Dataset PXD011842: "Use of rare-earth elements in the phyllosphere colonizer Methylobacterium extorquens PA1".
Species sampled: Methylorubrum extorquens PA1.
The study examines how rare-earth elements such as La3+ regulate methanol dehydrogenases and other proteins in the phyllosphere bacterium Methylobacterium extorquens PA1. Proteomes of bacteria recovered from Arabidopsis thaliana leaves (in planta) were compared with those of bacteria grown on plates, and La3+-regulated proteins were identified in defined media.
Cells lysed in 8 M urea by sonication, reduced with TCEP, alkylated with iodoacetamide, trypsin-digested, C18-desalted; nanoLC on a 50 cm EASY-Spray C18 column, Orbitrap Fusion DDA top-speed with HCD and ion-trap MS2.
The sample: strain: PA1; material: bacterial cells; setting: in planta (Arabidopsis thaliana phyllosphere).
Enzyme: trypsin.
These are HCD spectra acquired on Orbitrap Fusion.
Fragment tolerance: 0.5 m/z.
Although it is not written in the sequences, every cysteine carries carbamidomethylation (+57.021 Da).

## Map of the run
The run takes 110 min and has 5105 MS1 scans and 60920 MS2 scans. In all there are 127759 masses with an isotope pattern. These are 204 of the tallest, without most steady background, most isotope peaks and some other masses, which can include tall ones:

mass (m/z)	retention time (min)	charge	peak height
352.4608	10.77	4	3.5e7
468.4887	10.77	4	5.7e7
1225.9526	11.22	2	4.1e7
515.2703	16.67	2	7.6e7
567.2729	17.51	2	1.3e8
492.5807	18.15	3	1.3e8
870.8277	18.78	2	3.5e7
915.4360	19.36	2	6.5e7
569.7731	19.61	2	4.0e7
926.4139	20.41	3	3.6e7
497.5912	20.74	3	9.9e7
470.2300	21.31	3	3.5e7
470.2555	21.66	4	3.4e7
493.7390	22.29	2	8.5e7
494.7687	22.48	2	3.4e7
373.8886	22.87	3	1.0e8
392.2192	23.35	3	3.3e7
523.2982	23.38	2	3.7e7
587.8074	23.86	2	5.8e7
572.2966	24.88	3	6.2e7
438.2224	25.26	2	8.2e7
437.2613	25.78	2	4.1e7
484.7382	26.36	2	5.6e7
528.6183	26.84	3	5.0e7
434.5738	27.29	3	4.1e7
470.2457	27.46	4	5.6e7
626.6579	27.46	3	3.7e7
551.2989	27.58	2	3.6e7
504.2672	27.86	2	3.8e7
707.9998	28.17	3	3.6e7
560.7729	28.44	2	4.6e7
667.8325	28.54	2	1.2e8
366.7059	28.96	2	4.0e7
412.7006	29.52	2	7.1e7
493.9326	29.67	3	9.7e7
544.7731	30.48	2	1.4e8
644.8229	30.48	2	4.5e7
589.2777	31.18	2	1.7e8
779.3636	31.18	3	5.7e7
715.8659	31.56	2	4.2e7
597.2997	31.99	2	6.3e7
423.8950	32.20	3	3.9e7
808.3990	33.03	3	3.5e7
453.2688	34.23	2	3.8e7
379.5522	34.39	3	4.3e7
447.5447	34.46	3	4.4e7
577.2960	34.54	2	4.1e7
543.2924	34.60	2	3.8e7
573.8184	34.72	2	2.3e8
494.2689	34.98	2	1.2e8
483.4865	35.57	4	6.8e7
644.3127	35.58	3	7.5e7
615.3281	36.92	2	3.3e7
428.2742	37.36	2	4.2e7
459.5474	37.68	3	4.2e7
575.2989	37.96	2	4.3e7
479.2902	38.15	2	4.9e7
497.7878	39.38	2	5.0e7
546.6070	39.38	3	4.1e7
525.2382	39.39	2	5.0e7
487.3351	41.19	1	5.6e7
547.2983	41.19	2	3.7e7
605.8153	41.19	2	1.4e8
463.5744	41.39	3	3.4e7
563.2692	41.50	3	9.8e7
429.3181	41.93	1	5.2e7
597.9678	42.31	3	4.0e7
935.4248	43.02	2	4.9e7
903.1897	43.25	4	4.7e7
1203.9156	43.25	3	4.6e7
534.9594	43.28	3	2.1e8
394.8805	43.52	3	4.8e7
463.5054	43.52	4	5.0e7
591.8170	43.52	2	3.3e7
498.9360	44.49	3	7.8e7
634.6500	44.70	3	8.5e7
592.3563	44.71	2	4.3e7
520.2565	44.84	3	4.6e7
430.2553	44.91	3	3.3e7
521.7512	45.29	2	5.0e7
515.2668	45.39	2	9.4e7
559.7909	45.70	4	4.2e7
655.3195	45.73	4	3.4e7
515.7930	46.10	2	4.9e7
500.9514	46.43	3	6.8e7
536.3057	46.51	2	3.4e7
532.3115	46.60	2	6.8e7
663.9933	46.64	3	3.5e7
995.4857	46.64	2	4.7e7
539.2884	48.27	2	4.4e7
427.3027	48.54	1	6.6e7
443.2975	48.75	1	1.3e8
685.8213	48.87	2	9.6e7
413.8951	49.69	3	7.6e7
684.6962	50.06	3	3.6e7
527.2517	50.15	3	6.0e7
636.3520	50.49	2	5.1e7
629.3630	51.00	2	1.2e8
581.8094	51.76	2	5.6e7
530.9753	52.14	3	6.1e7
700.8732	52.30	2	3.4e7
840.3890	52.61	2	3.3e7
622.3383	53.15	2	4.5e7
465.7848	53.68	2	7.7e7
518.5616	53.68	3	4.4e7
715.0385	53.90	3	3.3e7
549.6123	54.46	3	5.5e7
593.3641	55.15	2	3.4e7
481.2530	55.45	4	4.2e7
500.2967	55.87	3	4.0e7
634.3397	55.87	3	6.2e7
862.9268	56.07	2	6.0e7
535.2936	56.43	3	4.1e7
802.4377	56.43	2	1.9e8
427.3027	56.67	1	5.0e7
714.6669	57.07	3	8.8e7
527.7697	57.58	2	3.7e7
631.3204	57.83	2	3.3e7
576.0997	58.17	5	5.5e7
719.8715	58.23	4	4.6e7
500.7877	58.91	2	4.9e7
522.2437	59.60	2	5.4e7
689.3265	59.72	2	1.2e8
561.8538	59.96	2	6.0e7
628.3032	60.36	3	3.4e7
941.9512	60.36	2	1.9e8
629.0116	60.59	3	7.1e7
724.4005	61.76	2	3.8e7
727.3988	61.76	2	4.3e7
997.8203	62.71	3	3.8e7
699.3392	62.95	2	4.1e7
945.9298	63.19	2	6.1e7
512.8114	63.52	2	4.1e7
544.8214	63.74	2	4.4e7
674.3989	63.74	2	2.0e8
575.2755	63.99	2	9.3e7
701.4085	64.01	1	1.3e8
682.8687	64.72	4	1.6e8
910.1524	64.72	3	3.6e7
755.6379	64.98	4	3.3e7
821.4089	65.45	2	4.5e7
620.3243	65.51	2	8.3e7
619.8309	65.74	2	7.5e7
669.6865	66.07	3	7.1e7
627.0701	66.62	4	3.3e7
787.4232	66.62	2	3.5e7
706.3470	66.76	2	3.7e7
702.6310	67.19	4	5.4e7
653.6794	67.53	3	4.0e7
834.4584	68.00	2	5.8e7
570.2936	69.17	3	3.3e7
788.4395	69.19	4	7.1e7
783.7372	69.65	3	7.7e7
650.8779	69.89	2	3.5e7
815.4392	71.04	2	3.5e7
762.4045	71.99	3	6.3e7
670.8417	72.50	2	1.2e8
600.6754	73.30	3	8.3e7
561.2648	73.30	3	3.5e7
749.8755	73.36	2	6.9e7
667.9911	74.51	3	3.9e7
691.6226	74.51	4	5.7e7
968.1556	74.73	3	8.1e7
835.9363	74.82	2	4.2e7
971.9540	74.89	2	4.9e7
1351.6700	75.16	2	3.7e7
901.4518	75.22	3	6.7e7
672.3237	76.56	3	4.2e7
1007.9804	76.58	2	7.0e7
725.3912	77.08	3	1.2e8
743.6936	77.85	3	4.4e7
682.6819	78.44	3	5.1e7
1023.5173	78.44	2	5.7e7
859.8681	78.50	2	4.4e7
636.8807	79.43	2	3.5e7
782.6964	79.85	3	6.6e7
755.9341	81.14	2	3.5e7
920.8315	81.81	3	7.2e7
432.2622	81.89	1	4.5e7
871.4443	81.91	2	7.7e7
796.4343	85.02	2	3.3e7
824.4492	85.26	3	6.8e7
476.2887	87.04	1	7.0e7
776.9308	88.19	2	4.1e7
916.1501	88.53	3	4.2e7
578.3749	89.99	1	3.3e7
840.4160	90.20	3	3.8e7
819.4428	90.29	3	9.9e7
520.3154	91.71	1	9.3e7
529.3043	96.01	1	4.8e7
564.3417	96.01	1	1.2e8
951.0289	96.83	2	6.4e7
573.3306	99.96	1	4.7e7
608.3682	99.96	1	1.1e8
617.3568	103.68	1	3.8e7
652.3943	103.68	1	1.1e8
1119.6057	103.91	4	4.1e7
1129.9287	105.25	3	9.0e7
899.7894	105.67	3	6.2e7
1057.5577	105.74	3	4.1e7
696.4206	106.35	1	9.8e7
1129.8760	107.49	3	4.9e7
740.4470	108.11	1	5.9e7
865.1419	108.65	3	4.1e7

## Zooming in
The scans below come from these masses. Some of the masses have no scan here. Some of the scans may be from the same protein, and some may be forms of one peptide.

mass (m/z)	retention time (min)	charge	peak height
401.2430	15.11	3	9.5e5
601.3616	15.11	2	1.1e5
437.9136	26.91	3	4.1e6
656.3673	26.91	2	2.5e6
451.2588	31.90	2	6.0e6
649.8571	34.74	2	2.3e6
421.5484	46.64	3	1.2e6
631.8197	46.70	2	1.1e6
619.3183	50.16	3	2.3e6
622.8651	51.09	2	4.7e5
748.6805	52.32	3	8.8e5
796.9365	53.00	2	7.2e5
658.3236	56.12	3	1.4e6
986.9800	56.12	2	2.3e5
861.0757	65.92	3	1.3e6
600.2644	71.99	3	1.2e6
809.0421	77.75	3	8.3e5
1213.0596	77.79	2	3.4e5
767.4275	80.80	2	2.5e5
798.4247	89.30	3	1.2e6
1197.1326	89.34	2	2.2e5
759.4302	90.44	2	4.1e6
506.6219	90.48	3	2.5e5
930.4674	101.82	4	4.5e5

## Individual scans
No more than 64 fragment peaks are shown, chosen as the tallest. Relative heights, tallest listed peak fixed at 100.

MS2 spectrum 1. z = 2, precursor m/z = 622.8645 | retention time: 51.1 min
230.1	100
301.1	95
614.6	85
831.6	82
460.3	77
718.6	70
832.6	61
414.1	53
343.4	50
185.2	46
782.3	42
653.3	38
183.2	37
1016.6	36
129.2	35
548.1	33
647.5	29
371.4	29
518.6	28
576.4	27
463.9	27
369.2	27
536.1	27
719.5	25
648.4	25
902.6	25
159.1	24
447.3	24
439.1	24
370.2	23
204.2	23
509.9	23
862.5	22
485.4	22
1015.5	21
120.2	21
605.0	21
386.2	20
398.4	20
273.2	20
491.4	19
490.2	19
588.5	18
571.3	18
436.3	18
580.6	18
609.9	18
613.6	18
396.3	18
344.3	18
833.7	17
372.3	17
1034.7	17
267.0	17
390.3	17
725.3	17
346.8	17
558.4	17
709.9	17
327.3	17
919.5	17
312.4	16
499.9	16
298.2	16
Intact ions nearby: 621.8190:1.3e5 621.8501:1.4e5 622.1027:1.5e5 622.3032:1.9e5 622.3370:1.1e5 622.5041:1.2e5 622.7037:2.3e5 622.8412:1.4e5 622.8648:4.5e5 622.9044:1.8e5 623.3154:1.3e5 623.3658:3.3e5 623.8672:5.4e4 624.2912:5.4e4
Annotation: 129.2 is y1-H2O, 159.1 is b2, 204.2 is y2, 230.1 is b3, 273.2 is a4, 301.1 is b4, 386.2 is a5, 390.3 is y4, 396.3 is b5-H2O, 414.1 is b5, 447.3 is y5, 548.1 is y6, 647.5 is y7, 718.6 is y8, 719.5 is y8 M+1, 831.6 is y9, 1015.5 is y11
Shortlist:
1) TGAAIIAVTGSVGK, near certain, 99%

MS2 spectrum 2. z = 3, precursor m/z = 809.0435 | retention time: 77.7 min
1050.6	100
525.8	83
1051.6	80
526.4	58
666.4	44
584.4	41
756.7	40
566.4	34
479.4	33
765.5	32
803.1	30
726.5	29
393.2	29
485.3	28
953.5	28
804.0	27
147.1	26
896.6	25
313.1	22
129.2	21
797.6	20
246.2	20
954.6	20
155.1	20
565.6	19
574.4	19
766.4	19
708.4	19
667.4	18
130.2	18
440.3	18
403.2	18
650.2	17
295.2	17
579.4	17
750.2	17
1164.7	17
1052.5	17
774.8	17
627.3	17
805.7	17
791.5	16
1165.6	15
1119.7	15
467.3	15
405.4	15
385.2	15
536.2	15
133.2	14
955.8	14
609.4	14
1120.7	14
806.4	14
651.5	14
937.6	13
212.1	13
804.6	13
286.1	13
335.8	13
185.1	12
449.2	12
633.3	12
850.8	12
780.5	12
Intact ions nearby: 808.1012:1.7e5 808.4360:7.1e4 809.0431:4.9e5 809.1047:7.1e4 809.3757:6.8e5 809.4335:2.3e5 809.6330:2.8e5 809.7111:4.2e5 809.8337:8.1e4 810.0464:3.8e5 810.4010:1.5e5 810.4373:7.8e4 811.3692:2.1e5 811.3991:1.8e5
Annotation: 129.2 is y1-H2O, 147.1 is y1, 212.1 is a3, 246.2 is y2, 393.2 is y3, 525.8 is y9^2, 579.4 is y4, 627.3 is b8, 666.4 is y5, 667.4 is y5 M+1, 708.4 is b9-H2O, 726.5 is b9, 756.7 is b17-H2O^2, 765.5 is y6, 766.4 is y6 M+1, 803.1 is precursor-H2O^3, 896.6 is y7, 953.5 is y8, 954.6 is y8 M+1, 1050.6 is y9, 1051.6 is y9 M+1, 1164.7 is y10, 1165.6 is y10 M+1
Shortlist:
1) AAPGGTTAVSCCGANPGMVSWFVK, near certain, 99%

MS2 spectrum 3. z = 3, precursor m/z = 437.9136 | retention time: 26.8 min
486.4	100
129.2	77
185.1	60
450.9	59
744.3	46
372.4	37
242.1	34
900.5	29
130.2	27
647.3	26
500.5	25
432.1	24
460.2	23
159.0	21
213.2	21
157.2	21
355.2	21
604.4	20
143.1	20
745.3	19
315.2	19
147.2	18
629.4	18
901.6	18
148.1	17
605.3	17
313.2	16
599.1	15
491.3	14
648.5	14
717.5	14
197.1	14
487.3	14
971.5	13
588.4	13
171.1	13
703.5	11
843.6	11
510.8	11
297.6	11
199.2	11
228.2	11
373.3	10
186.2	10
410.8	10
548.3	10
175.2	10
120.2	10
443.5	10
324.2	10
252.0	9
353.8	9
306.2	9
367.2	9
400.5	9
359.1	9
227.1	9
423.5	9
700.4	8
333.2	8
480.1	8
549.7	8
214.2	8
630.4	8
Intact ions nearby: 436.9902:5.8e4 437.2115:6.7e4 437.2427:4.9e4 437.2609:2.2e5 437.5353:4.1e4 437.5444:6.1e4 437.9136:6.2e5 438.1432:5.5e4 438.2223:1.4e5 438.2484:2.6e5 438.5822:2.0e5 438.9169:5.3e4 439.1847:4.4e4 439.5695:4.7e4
Annotation: 129.2 is b2 or y1-H2O, 147.2 is y1, 242.1 is b3, 315.2 is y3, 372.4 is y4, 373.3 is y4 M+1, 432.1 is precursor-H2O^3, 450.9 is y9^2, 486.4 is y10^2, 500.5 is y5, 629.4 is y6, 630.4 is y6 M+1, 744.3 is y7, 745.3 is y7 M+1, 843.6 is y8, 900.5 is y9, 901.6 is y9 M+1, 971.5 is y10
Shortlist:
1) GALVAGVDEKGPAK, near certain, 99%

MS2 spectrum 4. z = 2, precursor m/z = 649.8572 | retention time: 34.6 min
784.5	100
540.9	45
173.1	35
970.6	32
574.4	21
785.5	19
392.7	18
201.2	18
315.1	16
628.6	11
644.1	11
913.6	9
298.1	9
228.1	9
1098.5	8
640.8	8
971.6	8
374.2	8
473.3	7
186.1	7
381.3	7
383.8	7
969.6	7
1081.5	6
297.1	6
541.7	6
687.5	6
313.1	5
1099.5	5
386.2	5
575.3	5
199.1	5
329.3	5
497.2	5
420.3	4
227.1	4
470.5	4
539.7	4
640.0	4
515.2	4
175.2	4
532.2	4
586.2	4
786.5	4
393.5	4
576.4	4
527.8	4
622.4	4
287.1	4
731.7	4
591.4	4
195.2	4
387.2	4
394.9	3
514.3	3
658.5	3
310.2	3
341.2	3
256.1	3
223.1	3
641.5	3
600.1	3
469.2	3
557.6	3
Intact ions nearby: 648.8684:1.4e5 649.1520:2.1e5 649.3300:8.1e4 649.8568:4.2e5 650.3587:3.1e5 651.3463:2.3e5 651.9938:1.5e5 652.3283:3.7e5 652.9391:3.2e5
Annotation: 173.1 is a2, 175.2 is y1, 201.2 is b2, 228.1 is y2-H2O, 329.3 is b3, 374.2 is y3, 386.2 is b4, 392.7 is y7^2, 473.3 is y4, 497.2 is b5-H2O, 515.2 is b5, 540.9 is y10-H2O^2, 574.4 is y5, 575.3 is y5 M+1, 687.5 is y6, 784.5 is y7, 785.5 is y7 M+1, 913.6 is y8, 970.6 is y9, 971.6 is y9 M+1, 1081.5 is y10-NH3, 1098.5 is y10, 1099.5 is y10 M+1
Shortlist:
1) TVQGEPLTVQAR, near certain, 99%

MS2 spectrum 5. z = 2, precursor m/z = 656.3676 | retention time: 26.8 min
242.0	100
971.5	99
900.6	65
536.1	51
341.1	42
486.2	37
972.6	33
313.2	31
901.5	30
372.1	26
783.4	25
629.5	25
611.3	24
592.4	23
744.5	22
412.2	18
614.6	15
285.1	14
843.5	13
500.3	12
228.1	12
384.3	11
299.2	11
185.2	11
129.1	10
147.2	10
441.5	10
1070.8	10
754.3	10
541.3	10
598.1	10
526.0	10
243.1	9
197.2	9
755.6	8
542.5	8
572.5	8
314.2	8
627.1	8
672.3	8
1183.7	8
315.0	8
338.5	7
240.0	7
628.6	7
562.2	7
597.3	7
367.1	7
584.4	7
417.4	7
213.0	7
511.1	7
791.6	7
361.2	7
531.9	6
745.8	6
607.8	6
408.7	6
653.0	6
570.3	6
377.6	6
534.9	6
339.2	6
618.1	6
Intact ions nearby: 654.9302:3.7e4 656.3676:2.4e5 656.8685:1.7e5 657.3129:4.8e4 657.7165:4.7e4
Same neutral mass as scan 3, in a different charge state and at about the same time. Shared peaks include scan 3's y4, y5, y6, y7, y8, y9, y10 and y10^2.
Annotation: 129.1 is b2, 147.2 is y1, 242.0 is b3, 313.2 is a4, 341.1 is b4, 372.1 is y4, 384.3 is a5, 412.2 is b5, 486.2 is y10^2, 500.3 is y5, 536.1 is y11^2, 592.4 is y12^2, 611.3 is y6-H2O, 629.5 is y6, 744.5 is y7, 843.5 is y8, 900.6 is y9, 901.5 is y9 M+1, 971.5 is y10, 972.6 is y10 M+1, 1070.8 is y11, 1183.7 is y12
Shortlist:
1) GALVAGVDEKGPAK, near certain, 99%

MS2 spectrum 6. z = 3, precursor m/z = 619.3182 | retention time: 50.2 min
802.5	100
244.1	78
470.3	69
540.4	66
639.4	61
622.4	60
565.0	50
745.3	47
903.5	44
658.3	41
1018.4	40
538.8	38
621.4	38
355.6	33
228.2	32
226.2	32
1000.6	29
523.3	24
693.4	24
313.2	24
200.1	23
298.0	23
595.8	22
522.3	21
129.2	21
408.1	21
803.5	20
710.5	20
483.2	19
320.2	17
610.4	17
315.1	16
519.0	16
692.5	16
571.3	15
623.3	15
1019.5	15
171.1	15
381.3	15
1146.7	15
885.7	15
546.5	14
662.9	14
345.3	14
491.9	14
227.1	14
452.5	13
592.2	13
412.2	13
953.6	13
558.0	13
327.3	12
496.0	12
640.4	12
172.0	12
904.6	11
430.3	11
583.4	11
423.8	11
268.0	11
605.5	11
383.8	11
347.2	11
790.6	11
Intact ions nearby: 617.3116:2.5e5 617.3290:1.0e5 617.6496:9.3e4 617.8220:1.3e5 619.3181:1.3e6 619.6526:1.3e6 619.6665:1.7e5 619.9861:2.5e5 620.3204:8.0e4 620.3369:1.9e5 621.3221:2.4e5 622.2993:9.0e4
Annotation: 200.1 is b2, 226.2 is y2-H2O, 244.1 is y2, 313.2 is b3, 452.5 is y9^2, 470.3 is y4, 522.3 is b5-H2O, 523.3 is b5-NH3, 540.4 is b5, 571.3 is y5, 621.4 is b6-H2O, 639.4 is b6, 640.4 is b6 M+1, 658.3 is y6, 692.5 is b7-H2O, 693.4 is b7-NH3, 710.5 is b7, 745.3 is y7, 802.5 is y8, 803.5 is y8 M+1, 903.5 is y9, 904.6 is y9 M+1, 953.6 is b9, 1018.4 is y10, 1019.5 is y10 M+1
Shortlist:
1) QALLNVAQDTGSSTPEPK, near certain, 99%

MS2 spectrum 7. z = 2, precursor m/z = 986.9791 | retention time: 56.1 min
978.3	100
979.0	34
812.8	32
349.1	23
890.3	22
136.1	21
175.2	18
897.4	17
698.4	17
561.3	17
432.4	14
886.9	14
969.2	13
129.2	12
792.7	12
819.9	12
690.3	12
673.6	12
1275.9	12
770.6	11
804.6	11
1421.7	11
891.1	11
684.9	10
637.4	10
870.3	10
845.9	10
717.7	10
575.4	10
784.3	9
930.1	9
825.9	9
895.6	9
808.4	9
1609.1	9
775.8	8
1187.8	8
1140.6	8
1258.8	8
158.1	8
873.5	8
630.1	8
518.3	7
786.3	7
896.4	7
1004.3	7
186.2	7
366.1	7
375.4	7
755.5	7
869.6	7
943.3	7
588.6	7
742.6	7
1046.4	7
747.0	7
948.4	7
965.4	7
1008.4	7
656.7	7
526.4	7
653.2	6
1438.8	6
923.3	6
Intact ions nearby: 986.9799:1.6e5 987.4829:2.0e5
Annotation: 136.1 is Imm-Y, 175.2 is y1, 186.2 is b2, 349.1 is b3, 432.4 is y3, 518.3 is b4-NH3, 561.3 is y4, 690.3 is y5, 698.4 is b5, 755.5 is b6, 786.3 is y6-NH3, 812.8 is y13^2, 873.5 is y7-NH3, 890.3 is y7, 891.1 is y7 M+1, 930.1 is y15^2, 978.3 is precursor-H2O^2, 1258.8 is y11-NH3, 1275.9 is y11, 1421.7 is y12-NH3, 1438.8 is y12
Shortlist:
1) NAYWYGSQLSIEETRR, near certain, 99%

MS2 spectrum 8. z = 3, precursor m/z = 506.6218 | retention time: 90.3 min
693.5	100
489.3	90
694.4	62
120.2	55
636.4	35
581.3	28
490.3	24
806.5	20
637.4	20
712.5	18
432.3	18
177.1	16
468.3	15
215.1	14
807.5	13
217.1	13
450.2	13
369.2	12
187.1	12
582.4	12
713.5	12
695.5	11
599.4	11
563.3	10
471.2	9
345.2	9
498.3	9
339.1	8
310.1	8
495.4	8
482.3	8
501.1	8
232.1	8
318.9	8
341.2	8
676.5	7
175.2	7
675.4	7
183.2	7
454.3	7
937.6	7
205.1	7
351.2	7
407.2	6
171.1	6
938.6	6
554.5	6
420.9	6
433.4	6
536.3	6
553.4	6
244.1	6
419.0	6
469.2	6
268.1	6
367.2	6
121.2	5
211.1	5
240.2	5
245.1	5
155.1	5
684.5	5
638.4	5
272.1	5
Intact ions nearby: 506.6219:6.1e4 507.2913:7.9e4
Annotation: 120.2 is Imm-F, 175.2 is y1, 187.1 is a2, 215.1 is b2, 232.1 is y2, 244.1 is a3, 341.2 is a4, 345.2 is y3, 351.2 is b4-H2O, 369.2 is b4, 432.3 is y4, 433.4 is y4 M+1, 454.3 is a5, 482.3 is b5, 489.3 is y5, 490.3 is y5 M+1, 553.4 is a6, 563.3 is b6-H2O, 581.3 is b6, 582.4 is b6 M+1, 636.4 is y6, 675.4 is y7-H2O, 693.5 is y7, 712.5 is b7, 806.5 is y8, 937.6 is y9
Shortlist:
1) ITGPIVMIGFGSIGR, near certain, 99%

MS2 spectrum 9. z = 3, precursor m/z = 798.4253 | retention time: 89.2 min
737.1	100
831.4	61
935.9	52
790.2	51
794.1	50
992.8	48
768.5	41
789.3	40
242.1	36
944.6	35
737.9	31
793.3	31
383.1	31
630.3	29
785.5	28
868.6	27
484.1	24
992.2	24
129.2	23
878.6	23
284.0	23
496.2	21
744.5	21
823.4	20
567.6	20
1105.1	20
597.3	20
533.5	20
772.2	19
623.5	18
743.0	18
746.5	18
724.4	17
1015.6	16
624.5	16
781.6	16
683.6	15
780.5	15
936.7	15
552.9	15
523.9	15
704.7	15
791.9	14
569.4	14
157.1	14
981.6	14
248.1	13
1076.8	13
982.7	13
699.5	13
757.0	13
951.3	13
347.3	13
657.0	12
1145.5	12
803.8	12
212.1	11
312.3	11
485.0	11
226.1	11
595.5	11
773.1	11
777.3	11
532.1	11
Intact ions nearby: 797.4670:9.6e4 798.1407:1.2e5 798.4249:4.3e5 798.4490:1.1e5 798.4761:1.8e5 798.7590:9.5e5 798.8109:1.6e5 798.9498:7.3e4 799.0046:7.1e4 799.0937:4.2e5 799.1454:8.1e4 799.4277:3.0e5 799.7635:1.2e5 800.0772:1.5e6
Annotation: 129.2 is y1-H2O, 242.1 is b2, 248.1 is y2, 347.3 is y3, 533.5 is y5, 630.3 is y6, 744.5 is y7, 831.4 is y8, 944.6 is y9, 1015.6 is y10, 1076.8 is y21^2
Shortlist:
1) IQPGEVIVEVGQEAISNPADVTK, near certain, 99%

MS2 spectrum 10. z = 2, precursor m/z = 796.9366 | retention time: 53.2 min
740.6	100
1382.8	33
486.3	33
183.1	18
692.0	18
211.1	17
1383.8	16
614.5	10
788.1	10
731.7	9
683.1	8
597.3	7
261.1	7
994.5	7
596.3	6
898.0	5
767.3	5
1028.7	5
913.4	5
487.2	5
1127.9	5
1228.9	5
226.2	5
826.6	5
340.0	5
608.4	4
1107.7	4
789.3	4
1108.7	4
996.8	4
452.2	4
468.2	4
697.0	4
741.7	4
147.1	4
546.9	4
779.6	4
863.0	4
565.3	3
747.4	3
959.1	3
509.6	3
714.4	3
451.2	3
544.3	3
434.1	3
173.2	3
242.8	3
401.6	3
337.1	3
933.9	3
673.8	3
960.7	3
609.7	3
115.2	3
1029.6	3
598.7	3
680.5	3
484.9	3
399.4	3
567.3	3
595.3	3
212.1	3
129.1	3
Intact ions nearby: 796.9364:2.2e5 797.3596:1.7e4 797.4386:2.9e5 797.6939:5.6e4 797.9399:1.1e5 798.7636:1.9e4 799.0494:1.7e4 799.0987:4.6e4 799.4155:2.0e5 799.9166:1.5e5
Annotation: 129.1 is y1-H2O, 147.1 is y1, 183.1 is a2, 211.1 is b2, 261.1 is y2, 337.1 is a4, 468.2 is y4-H2O, 486.3 is y4, 487.2 is y4 M+1, 565.3 is b6, 596.3 is y5-H2O, 597.3 is y5-NH3, 614.5 is y5, 680.5 is b7, 692.0 is y13^2, 731.7 is y14-H2O^2, 740.6 is y14^2, 767.3 is b8, 788.1 is precursor-H2O^2, 826.6 is y7, 913.4 is y8, 1028.7 is y9, 1029.6 is y9 M+1, 1107.7 is b11, 1228.9 is y11, 1382.8 is y13, 1383.8 is y13 M+1
Shortlist:
1) LPPGTVDSLVQPQNK, near certain, 99%

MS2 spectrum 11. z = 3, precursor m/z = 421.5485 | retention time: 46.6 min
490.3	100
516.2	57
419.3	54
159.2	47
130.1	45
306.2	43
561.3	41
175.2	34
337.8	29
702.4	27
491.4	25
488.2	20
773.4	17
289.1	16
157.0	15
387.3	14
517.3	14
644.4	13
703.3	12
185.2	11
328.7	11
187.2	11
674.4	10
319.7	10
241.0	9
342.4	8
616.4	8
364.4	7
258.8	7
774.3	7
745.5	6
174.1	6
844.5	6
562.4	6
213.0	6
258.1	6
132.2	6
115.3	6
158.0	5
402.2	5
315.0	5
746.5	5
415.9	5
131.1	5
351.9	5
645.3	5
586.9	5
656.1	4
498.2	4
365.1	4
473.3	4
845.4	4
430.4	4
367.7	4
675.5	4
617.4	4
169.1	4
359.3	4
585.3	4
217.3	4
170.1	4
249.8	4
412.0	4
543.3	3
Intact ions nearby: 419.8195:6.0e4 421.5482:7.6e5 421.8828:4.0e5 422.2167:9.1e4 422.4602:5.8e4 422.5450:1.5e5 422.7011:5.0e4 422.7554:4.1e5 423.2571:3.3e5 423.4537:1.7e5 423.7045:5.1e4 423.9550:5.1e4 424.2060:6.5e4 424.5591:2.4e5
Annotation: 157.0 is y1-H2O, 159.2 is Imm-W, 175.2 is y1, 289.1 is y2-NH3, 306.2 is y2, 359.3 is a3, 387.3 is b3, 402.2 is y3-NH3, 419.3 is y3, 488.2 is a4, 490.3 is y4, 491.4 is y4 M+1, 498.2 is b4-H2O, 516.2 is b4, 517.3 is b4 M+1, 561.3 is y5, 562.4 is y5 M+1, 702.4 is b5, 703.3 is b5 M+1, 773.4 is b6, 774.3 is b6 M+1, 844.5 is b7, 845.4 is b7 M+1
Shortlist:
1) TREEWAALMR, near certain, 99%

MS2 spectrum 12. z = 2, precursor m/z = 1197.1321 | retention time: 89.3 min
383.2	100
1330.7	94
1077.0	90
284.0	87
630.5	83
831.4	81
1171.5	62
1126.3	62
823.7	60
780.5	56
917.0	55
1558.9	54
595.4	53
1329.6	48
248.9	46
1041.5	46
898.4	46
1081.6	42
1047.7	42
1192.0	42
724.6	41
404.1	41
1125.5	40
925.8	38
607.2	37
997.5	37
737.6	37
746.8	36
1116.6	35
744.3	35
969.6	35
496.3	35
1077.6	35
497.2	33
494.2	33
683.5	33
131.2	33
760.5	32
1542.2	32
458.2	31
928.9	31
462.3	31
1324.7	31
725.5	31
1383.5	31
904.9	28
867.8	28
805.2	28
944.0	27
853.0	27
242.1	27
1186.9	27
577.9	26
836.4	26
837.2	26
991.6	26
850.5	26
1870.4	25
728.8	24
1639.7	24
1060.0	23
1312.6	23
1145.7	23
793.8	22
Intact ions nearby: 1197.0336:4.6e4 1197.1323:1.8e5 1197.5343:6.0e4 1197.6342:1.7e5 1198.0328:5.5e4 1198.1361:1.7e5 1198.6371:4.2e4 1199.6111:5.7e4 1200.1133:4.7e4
The same neutral mass as scan 9, in a different charge state and at about the same time. The peaks in common include scan 9's b2, y6, y7, y8 and y21^2.
Annotation: 242.1 is b2, 462.3 is y4, 607.2 is b6-NH3, 630.5 is y6, 737.6 is b7, 744.3 is y7, 831.4 is y8, 836.4 is b8, 1077.0 is y21^2, 1312.6 is y13-NH3, 1329.6 is y13, 1639.7 is y16-NH3
Shortlist:
1) IQPGEVIVEVGQEAISNPADVTK, very likely, 90%

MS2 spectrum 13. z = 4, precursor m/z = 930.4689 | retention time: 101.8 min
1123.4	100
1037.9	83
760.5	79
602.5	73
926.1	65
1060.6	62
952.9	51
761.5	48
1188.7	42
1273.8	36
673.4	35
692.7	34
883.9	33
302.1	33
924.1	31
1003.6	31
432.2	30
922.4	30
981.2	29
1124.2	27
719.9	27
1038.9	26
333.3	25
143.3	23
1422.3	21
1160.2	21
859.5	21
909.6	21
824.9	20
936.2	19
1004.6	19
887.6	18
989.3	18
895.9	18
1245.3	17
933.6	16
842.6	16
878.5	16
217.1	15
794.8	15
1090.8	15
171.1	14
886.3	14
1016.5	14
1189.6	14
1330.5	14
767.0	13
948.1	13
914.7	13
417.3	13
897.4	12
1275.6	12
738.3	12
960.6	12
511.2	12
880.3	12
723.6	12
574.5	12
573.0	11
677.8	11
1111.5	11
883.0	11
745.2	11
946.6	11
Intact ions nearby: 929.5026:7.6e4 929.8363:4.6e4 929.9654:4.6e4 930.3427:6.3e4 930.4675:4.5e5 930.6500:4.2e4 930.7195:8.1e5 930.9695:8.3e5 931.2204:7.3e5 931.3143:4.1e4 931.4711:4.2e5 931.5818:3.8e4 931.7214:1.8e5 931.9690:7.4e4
Annotation: 143.3 is a2, 171.1 is b2, 333.3 is y3, 432.2 is y4, 602.5 is y6, 673.4 is y7, 738.3 is y16^2, 760.5 is y8, 761.5 is y8 M+1, 842.6 is y9-NH3, 859.5 is y9, 880.3 is y19^2 or b16^2, 926.1 is precursor-H2O^4, 946.6 is y10, 981.2 is b18^2 or y21^2, 1003.6 is y11, 1004.6 is y11 M+1, 1037.9 is b19^2, 1060.6 is y12, 1123.4 is b21^2, 1245.3 is b23^2, 1273.8 is b24^2
Shortlist:
1) AVPFGDSDKMRPGDWVMAIGNPFGLGGSVSAGIVSAR, very likely, 90%

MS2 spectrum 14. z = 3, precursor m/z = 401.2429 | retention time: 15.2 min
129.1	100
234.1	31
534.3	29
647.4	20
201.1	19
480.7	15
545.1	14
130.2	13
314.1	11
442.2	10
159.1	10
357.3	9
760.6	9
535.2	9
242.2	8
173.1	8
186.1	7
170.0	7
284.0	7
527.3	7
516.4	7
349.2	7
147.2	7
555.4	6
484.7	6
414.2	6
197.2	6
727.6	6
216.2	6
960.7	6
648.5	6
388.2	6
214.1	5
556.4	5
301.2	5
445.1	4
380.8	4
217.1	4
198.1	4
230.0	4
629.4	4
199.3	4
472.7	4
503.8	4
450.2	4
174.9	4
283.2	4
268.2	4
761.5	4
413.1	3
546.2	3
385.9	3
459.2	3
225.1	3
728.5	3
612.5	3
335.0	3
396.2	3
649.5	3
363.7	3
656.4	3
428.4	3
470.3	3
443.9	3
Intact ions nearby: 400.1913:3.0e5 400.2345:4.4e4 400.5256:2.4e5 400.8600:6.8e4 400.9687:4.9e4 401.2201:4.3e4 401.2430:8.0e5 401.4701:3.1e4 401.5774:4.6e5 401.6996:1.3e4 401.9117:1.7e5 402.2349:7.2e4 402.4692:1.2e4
Annotation: 129.1 is y1-H2O, 147.2 is y1, 225.1 is b2-NH3, 234.1 is y2, 242.2 is b2, 349.2 is y3, 380.8 is y7^2, 442.2 is b4, 459.2 is y4-H2O, 480.7 is y9^2, 534.3 is y5, 535.2 is y5 M+1, 545.1 is y10^2, 555.4 is b5, 629.4 is y6-H2O, 647.4 is y6, 648.5 is y6 M+1, 760.6 is y7, 761.5 is y7 M+1, 960.7 is y9
Shortlist:
1) LKAEIIGKDSK, near certain, 99%

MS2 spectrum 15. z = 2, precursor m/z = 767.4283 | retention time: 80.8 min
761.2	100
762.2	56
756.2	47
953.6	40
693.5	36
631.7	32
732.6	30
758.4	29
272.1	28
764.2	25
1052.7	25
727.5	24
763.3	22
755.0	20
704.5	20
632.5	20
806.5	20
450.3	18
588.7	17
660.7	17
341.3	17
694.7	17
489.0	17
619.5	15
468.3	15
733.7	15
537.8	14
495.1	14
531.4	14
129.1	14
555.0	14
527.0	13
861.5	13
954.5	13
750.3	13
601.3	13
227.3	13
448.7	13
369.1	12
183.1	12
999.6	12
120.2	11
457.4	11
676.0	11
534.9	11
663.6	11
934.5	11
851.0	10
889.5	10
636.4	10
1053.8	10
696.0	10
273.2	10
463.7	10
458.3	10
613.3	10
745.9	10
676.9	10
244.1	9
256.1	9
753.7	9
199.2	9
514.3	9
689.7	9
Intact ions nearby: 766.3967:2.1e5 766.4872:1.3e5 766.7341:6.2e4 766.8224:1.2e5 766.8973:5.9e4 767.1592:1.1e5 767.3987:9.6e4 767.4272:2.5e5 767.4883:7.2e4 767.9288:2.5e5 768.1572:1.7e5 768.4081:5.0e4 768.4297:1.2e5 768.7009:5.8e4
Relative to scan 8, this peptide measures about 16.00 Da heavier. Recurring here: scan 8's b4, y6, y7 and y8. Moved by the same mass: scan 8's y9 to 953.6.
Annotation: 120.2 is Imm-F, 272.1 is b3, 341.3 is a4, 369.1 is b4, 527.0 is y10^2, 619.5 is y6-NH3, 631.7 is y12^2, 636.4 is y6, 660.7 is y13^2, 693.5 is y7, 694.7 is y7 M+1, 758.4 is precursor-H2O^2, 806.5 is y8, 953.6 is y9, 954.5 is y9 M+1, 1052.7 is y10, 1053.8 is y10 M+1
Shortlist:
1) ITGPIVM(+15.99)IGFGSIGR, near certain, 99%

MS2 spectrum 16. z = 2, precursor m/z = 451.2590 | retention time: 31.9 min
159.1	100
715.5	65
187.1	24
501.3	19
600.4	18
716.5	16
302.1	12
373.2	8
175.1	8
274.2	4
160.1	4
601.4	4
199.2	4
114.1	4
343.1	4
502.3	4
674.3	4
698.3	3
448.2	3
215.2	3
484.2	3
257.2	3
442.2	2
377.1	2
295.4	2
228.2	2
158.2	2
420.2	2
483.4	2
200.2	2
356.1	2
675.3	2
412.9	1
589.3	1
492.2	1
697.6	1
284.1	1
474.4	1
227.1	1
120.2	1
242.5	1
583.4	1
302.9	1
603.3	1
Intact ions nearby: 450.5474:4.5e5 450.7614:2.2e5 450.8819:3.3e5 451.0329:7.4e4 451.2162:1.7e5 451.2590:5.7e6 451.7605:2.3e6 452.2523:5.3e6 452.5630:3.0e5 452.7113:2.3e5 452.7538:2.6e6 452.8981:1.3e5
Annotation: 159.1 is a2, 175.1 is y1, 187.1 is b2, 257.2 is y2-NH3, 302.1 is b3, 373.2 is y3, 442.2 is precursor-H2O^2, 484.2 is y4-NH3, 501.3 is y4, 502.3 is y4 M+1, 600.4 is y5, 601.4 is y5 M+1, 698.3 is y6-NH3, 715.5 is y6, 716.5 is y6 M+1
Shortlist:
1) SVDVQVVR, near certain, 99%

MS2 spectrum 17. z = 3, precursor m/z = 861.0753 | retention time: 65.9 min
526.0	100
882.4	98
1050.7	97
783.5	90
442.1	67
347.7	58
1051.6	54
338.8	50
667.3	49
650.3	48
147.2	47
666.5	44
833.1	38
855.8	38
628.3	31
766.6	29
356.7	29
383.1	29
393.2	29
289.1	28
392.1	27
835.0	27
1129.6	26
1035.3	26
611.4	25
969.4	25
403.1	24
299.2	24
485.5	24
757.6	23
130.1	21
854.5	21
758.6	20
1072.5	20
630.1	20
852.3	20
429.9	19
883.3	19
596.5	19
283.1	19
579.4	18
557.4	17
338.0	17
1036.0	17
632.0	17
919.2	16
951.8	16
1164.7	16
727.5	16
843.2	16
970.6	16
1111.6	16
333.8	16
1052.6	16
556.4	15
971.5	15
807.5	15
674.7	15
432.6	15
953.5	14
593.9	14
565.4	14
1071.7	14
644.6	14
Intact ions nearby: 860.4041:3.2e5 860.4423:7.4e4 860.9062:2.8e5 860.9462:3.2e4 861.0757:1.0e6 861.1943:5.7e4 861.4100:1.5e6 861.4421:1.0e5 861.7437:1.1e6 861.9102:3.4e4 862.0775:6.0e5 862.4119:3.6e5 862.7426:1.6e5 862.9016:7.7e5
Relative to scan 2, this peptide measures about 156.10 Da heavier. Shared peaks include that scan's y1, y3, y4, y5, y8, y9, y9^2 and y10. Shifted by that mass: that scan's b8 to 783.5 (b9 here), b9 to 882.4 (b10 here).
Annotation: 147.2 is y1, 299.2 is b3, 333.8 is y5^2, 356.7 is b8^2, 393.2 is y3, 442.1 is b10^2, 485.5 is b11^2, 526.0 is y9^2, 556.4 is b12-H2O^2, 565.4 is b12^2, 579.4 is y4, 611.4 is b7, 666.5 is y5, 757.6 is b16-H2O^2, 766.6 is b16^2, 783.5 is b9, 854.5 is a10, 882.4 is b10, 883.3 is b10 M+1, 953.5 is y8, 1050.7 is y9, 1051.6 is y9 M+1, 1111.6 is b12-H2O, 1129.6 is b12, 1164.7 is y10
Shortlist:
1) RAAPGGTTAVSCCGANPGMVSWFVK, near certain, 99%

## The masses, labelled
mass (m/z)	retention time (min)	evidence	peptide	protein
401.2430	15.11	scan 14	LKAEIIGKDSK	Probable periplasmic serine endoprotease DegP-like (A0AAX3W8X0)
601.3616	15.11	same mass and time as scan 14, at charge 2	LKAEIIGKDSK	Probable periplasmic serine endoprotease DegP-like (A0AAX3W8X0)
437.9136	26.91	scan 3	GALVAGVDEKGPAK	Probable periplasmic serine endoprotease DegP-like (A0AAX3W8X0)
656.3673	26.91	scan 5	GALVAGVDEKGPAK	Probable periplasmic serine endoprotease DegP-like (A0AAX3W8X0)
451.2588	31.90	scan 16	SVDVQVVR	Probable periplasmic serine endoprotease DegP-like (A0AAX3W8X0)
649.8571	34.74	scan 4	TVQGEPLTVQAR	Fasciclin domain-containing protein (A0AAX3WFJ7)
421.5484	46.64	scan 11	TREEWAALMR	Homospermidine synthase (A0A1S1P7Z3)
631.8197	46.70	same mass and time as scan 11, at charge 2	TREEWAALMR	Homospermidine synthase (A0A1S1P7Z3)
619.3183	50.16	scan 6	QALLNVAQDTGSSTPEPK	Homospermidine synthase (A0A1S1P7Z3)
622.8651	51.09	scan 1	TGAAIIAVTGSVGK	murF
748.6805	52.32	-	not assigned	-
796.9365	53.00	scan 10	LPPGTVDSLVQPQNK	Fasciclin domain-containing protein (A0AAX3WFJ7)
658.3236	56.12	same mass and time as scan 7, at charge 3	NAYWYGSQLSIEETRR	Homospermidine synthase (A0A1S1P7Z3)
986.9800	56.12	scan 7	NAYWYGSQLSIEETRR	Homospermidine synthase (A0A1S1P7Z3)
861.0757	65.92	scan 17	RAAPGGTTAVSCCGANPGMVSWFVK	Homospermidine synthase (A0A1S1P7Z3)
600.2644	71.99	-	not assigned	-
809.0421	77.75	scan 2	AAPGGTTAVSCCGANPGMVSWFVK	Homospermidine synthase (A0A1S1P7Z3)
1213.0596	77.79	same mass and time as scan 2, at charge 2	AAPGGTTAVSCCGANPGMVSWFVK	Homospermidine synthase (A0A1S1P7Z3)
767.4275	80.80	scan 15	ITGPIVM(+15.99)IGFGSIGR	Homospermidine synthase (A0A1S1P7Z3)
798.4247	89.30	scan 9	IQPGEVIVEVGQEAISNPADVTK	Probable periplasmic serine endoprotease DegP-like (A0AAX3W8X0)
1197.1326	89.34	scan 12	IQPGEVIVEVGQEAISNPADVTK	Probable periplasmic serine endoprotease DegP-like (A0AAX3W8X0)
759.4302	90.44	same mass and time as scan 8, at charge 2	ITGPIVMIGFGSIGR	Homospermidine synthase (A0A1S1P7Z3)
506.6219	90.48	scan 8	ITGPIVMIGFGSIGR	Homospermidine synthase (A0A1S1P7Z3)
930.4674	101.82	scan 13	AVPFGDSDKMRPGDWVMAIGNPFGLGGSVSAGIVSAR	Probable periplasmic serine endoprotease DegP-like (A0AAX3W8X0)

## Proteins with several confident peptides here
- Scans 2, 6, 7, 8, 11, 15 and 17: 6 peptides of Homospermidine synthase (BK022_15140, A0A1S1P7Z3, Methylorubrum extorquens). These scans cover residues 15-29, 152-204 and 378-393 of its 482 residues.
- Scans 3, 5, 9, 12, 13, 14 and 16: 5 peptides of Probable periplasmic serine endoprotease DegP-like (KEC54_14970, A0AAX3W8X0, Methylorubrum extorquens). These scans cover residues 156-166, 184-220, 322-335, 371-378 and 457-479 of its 511 residues.
- Scans 4 and 10: 2 peptides of Fasciclin domain-containing protein (KEC54_20450, A0AAX3WFJ7, Methylorubrum extorquens). These scans cover residues 92-106 and 142-153 of its 190 residues.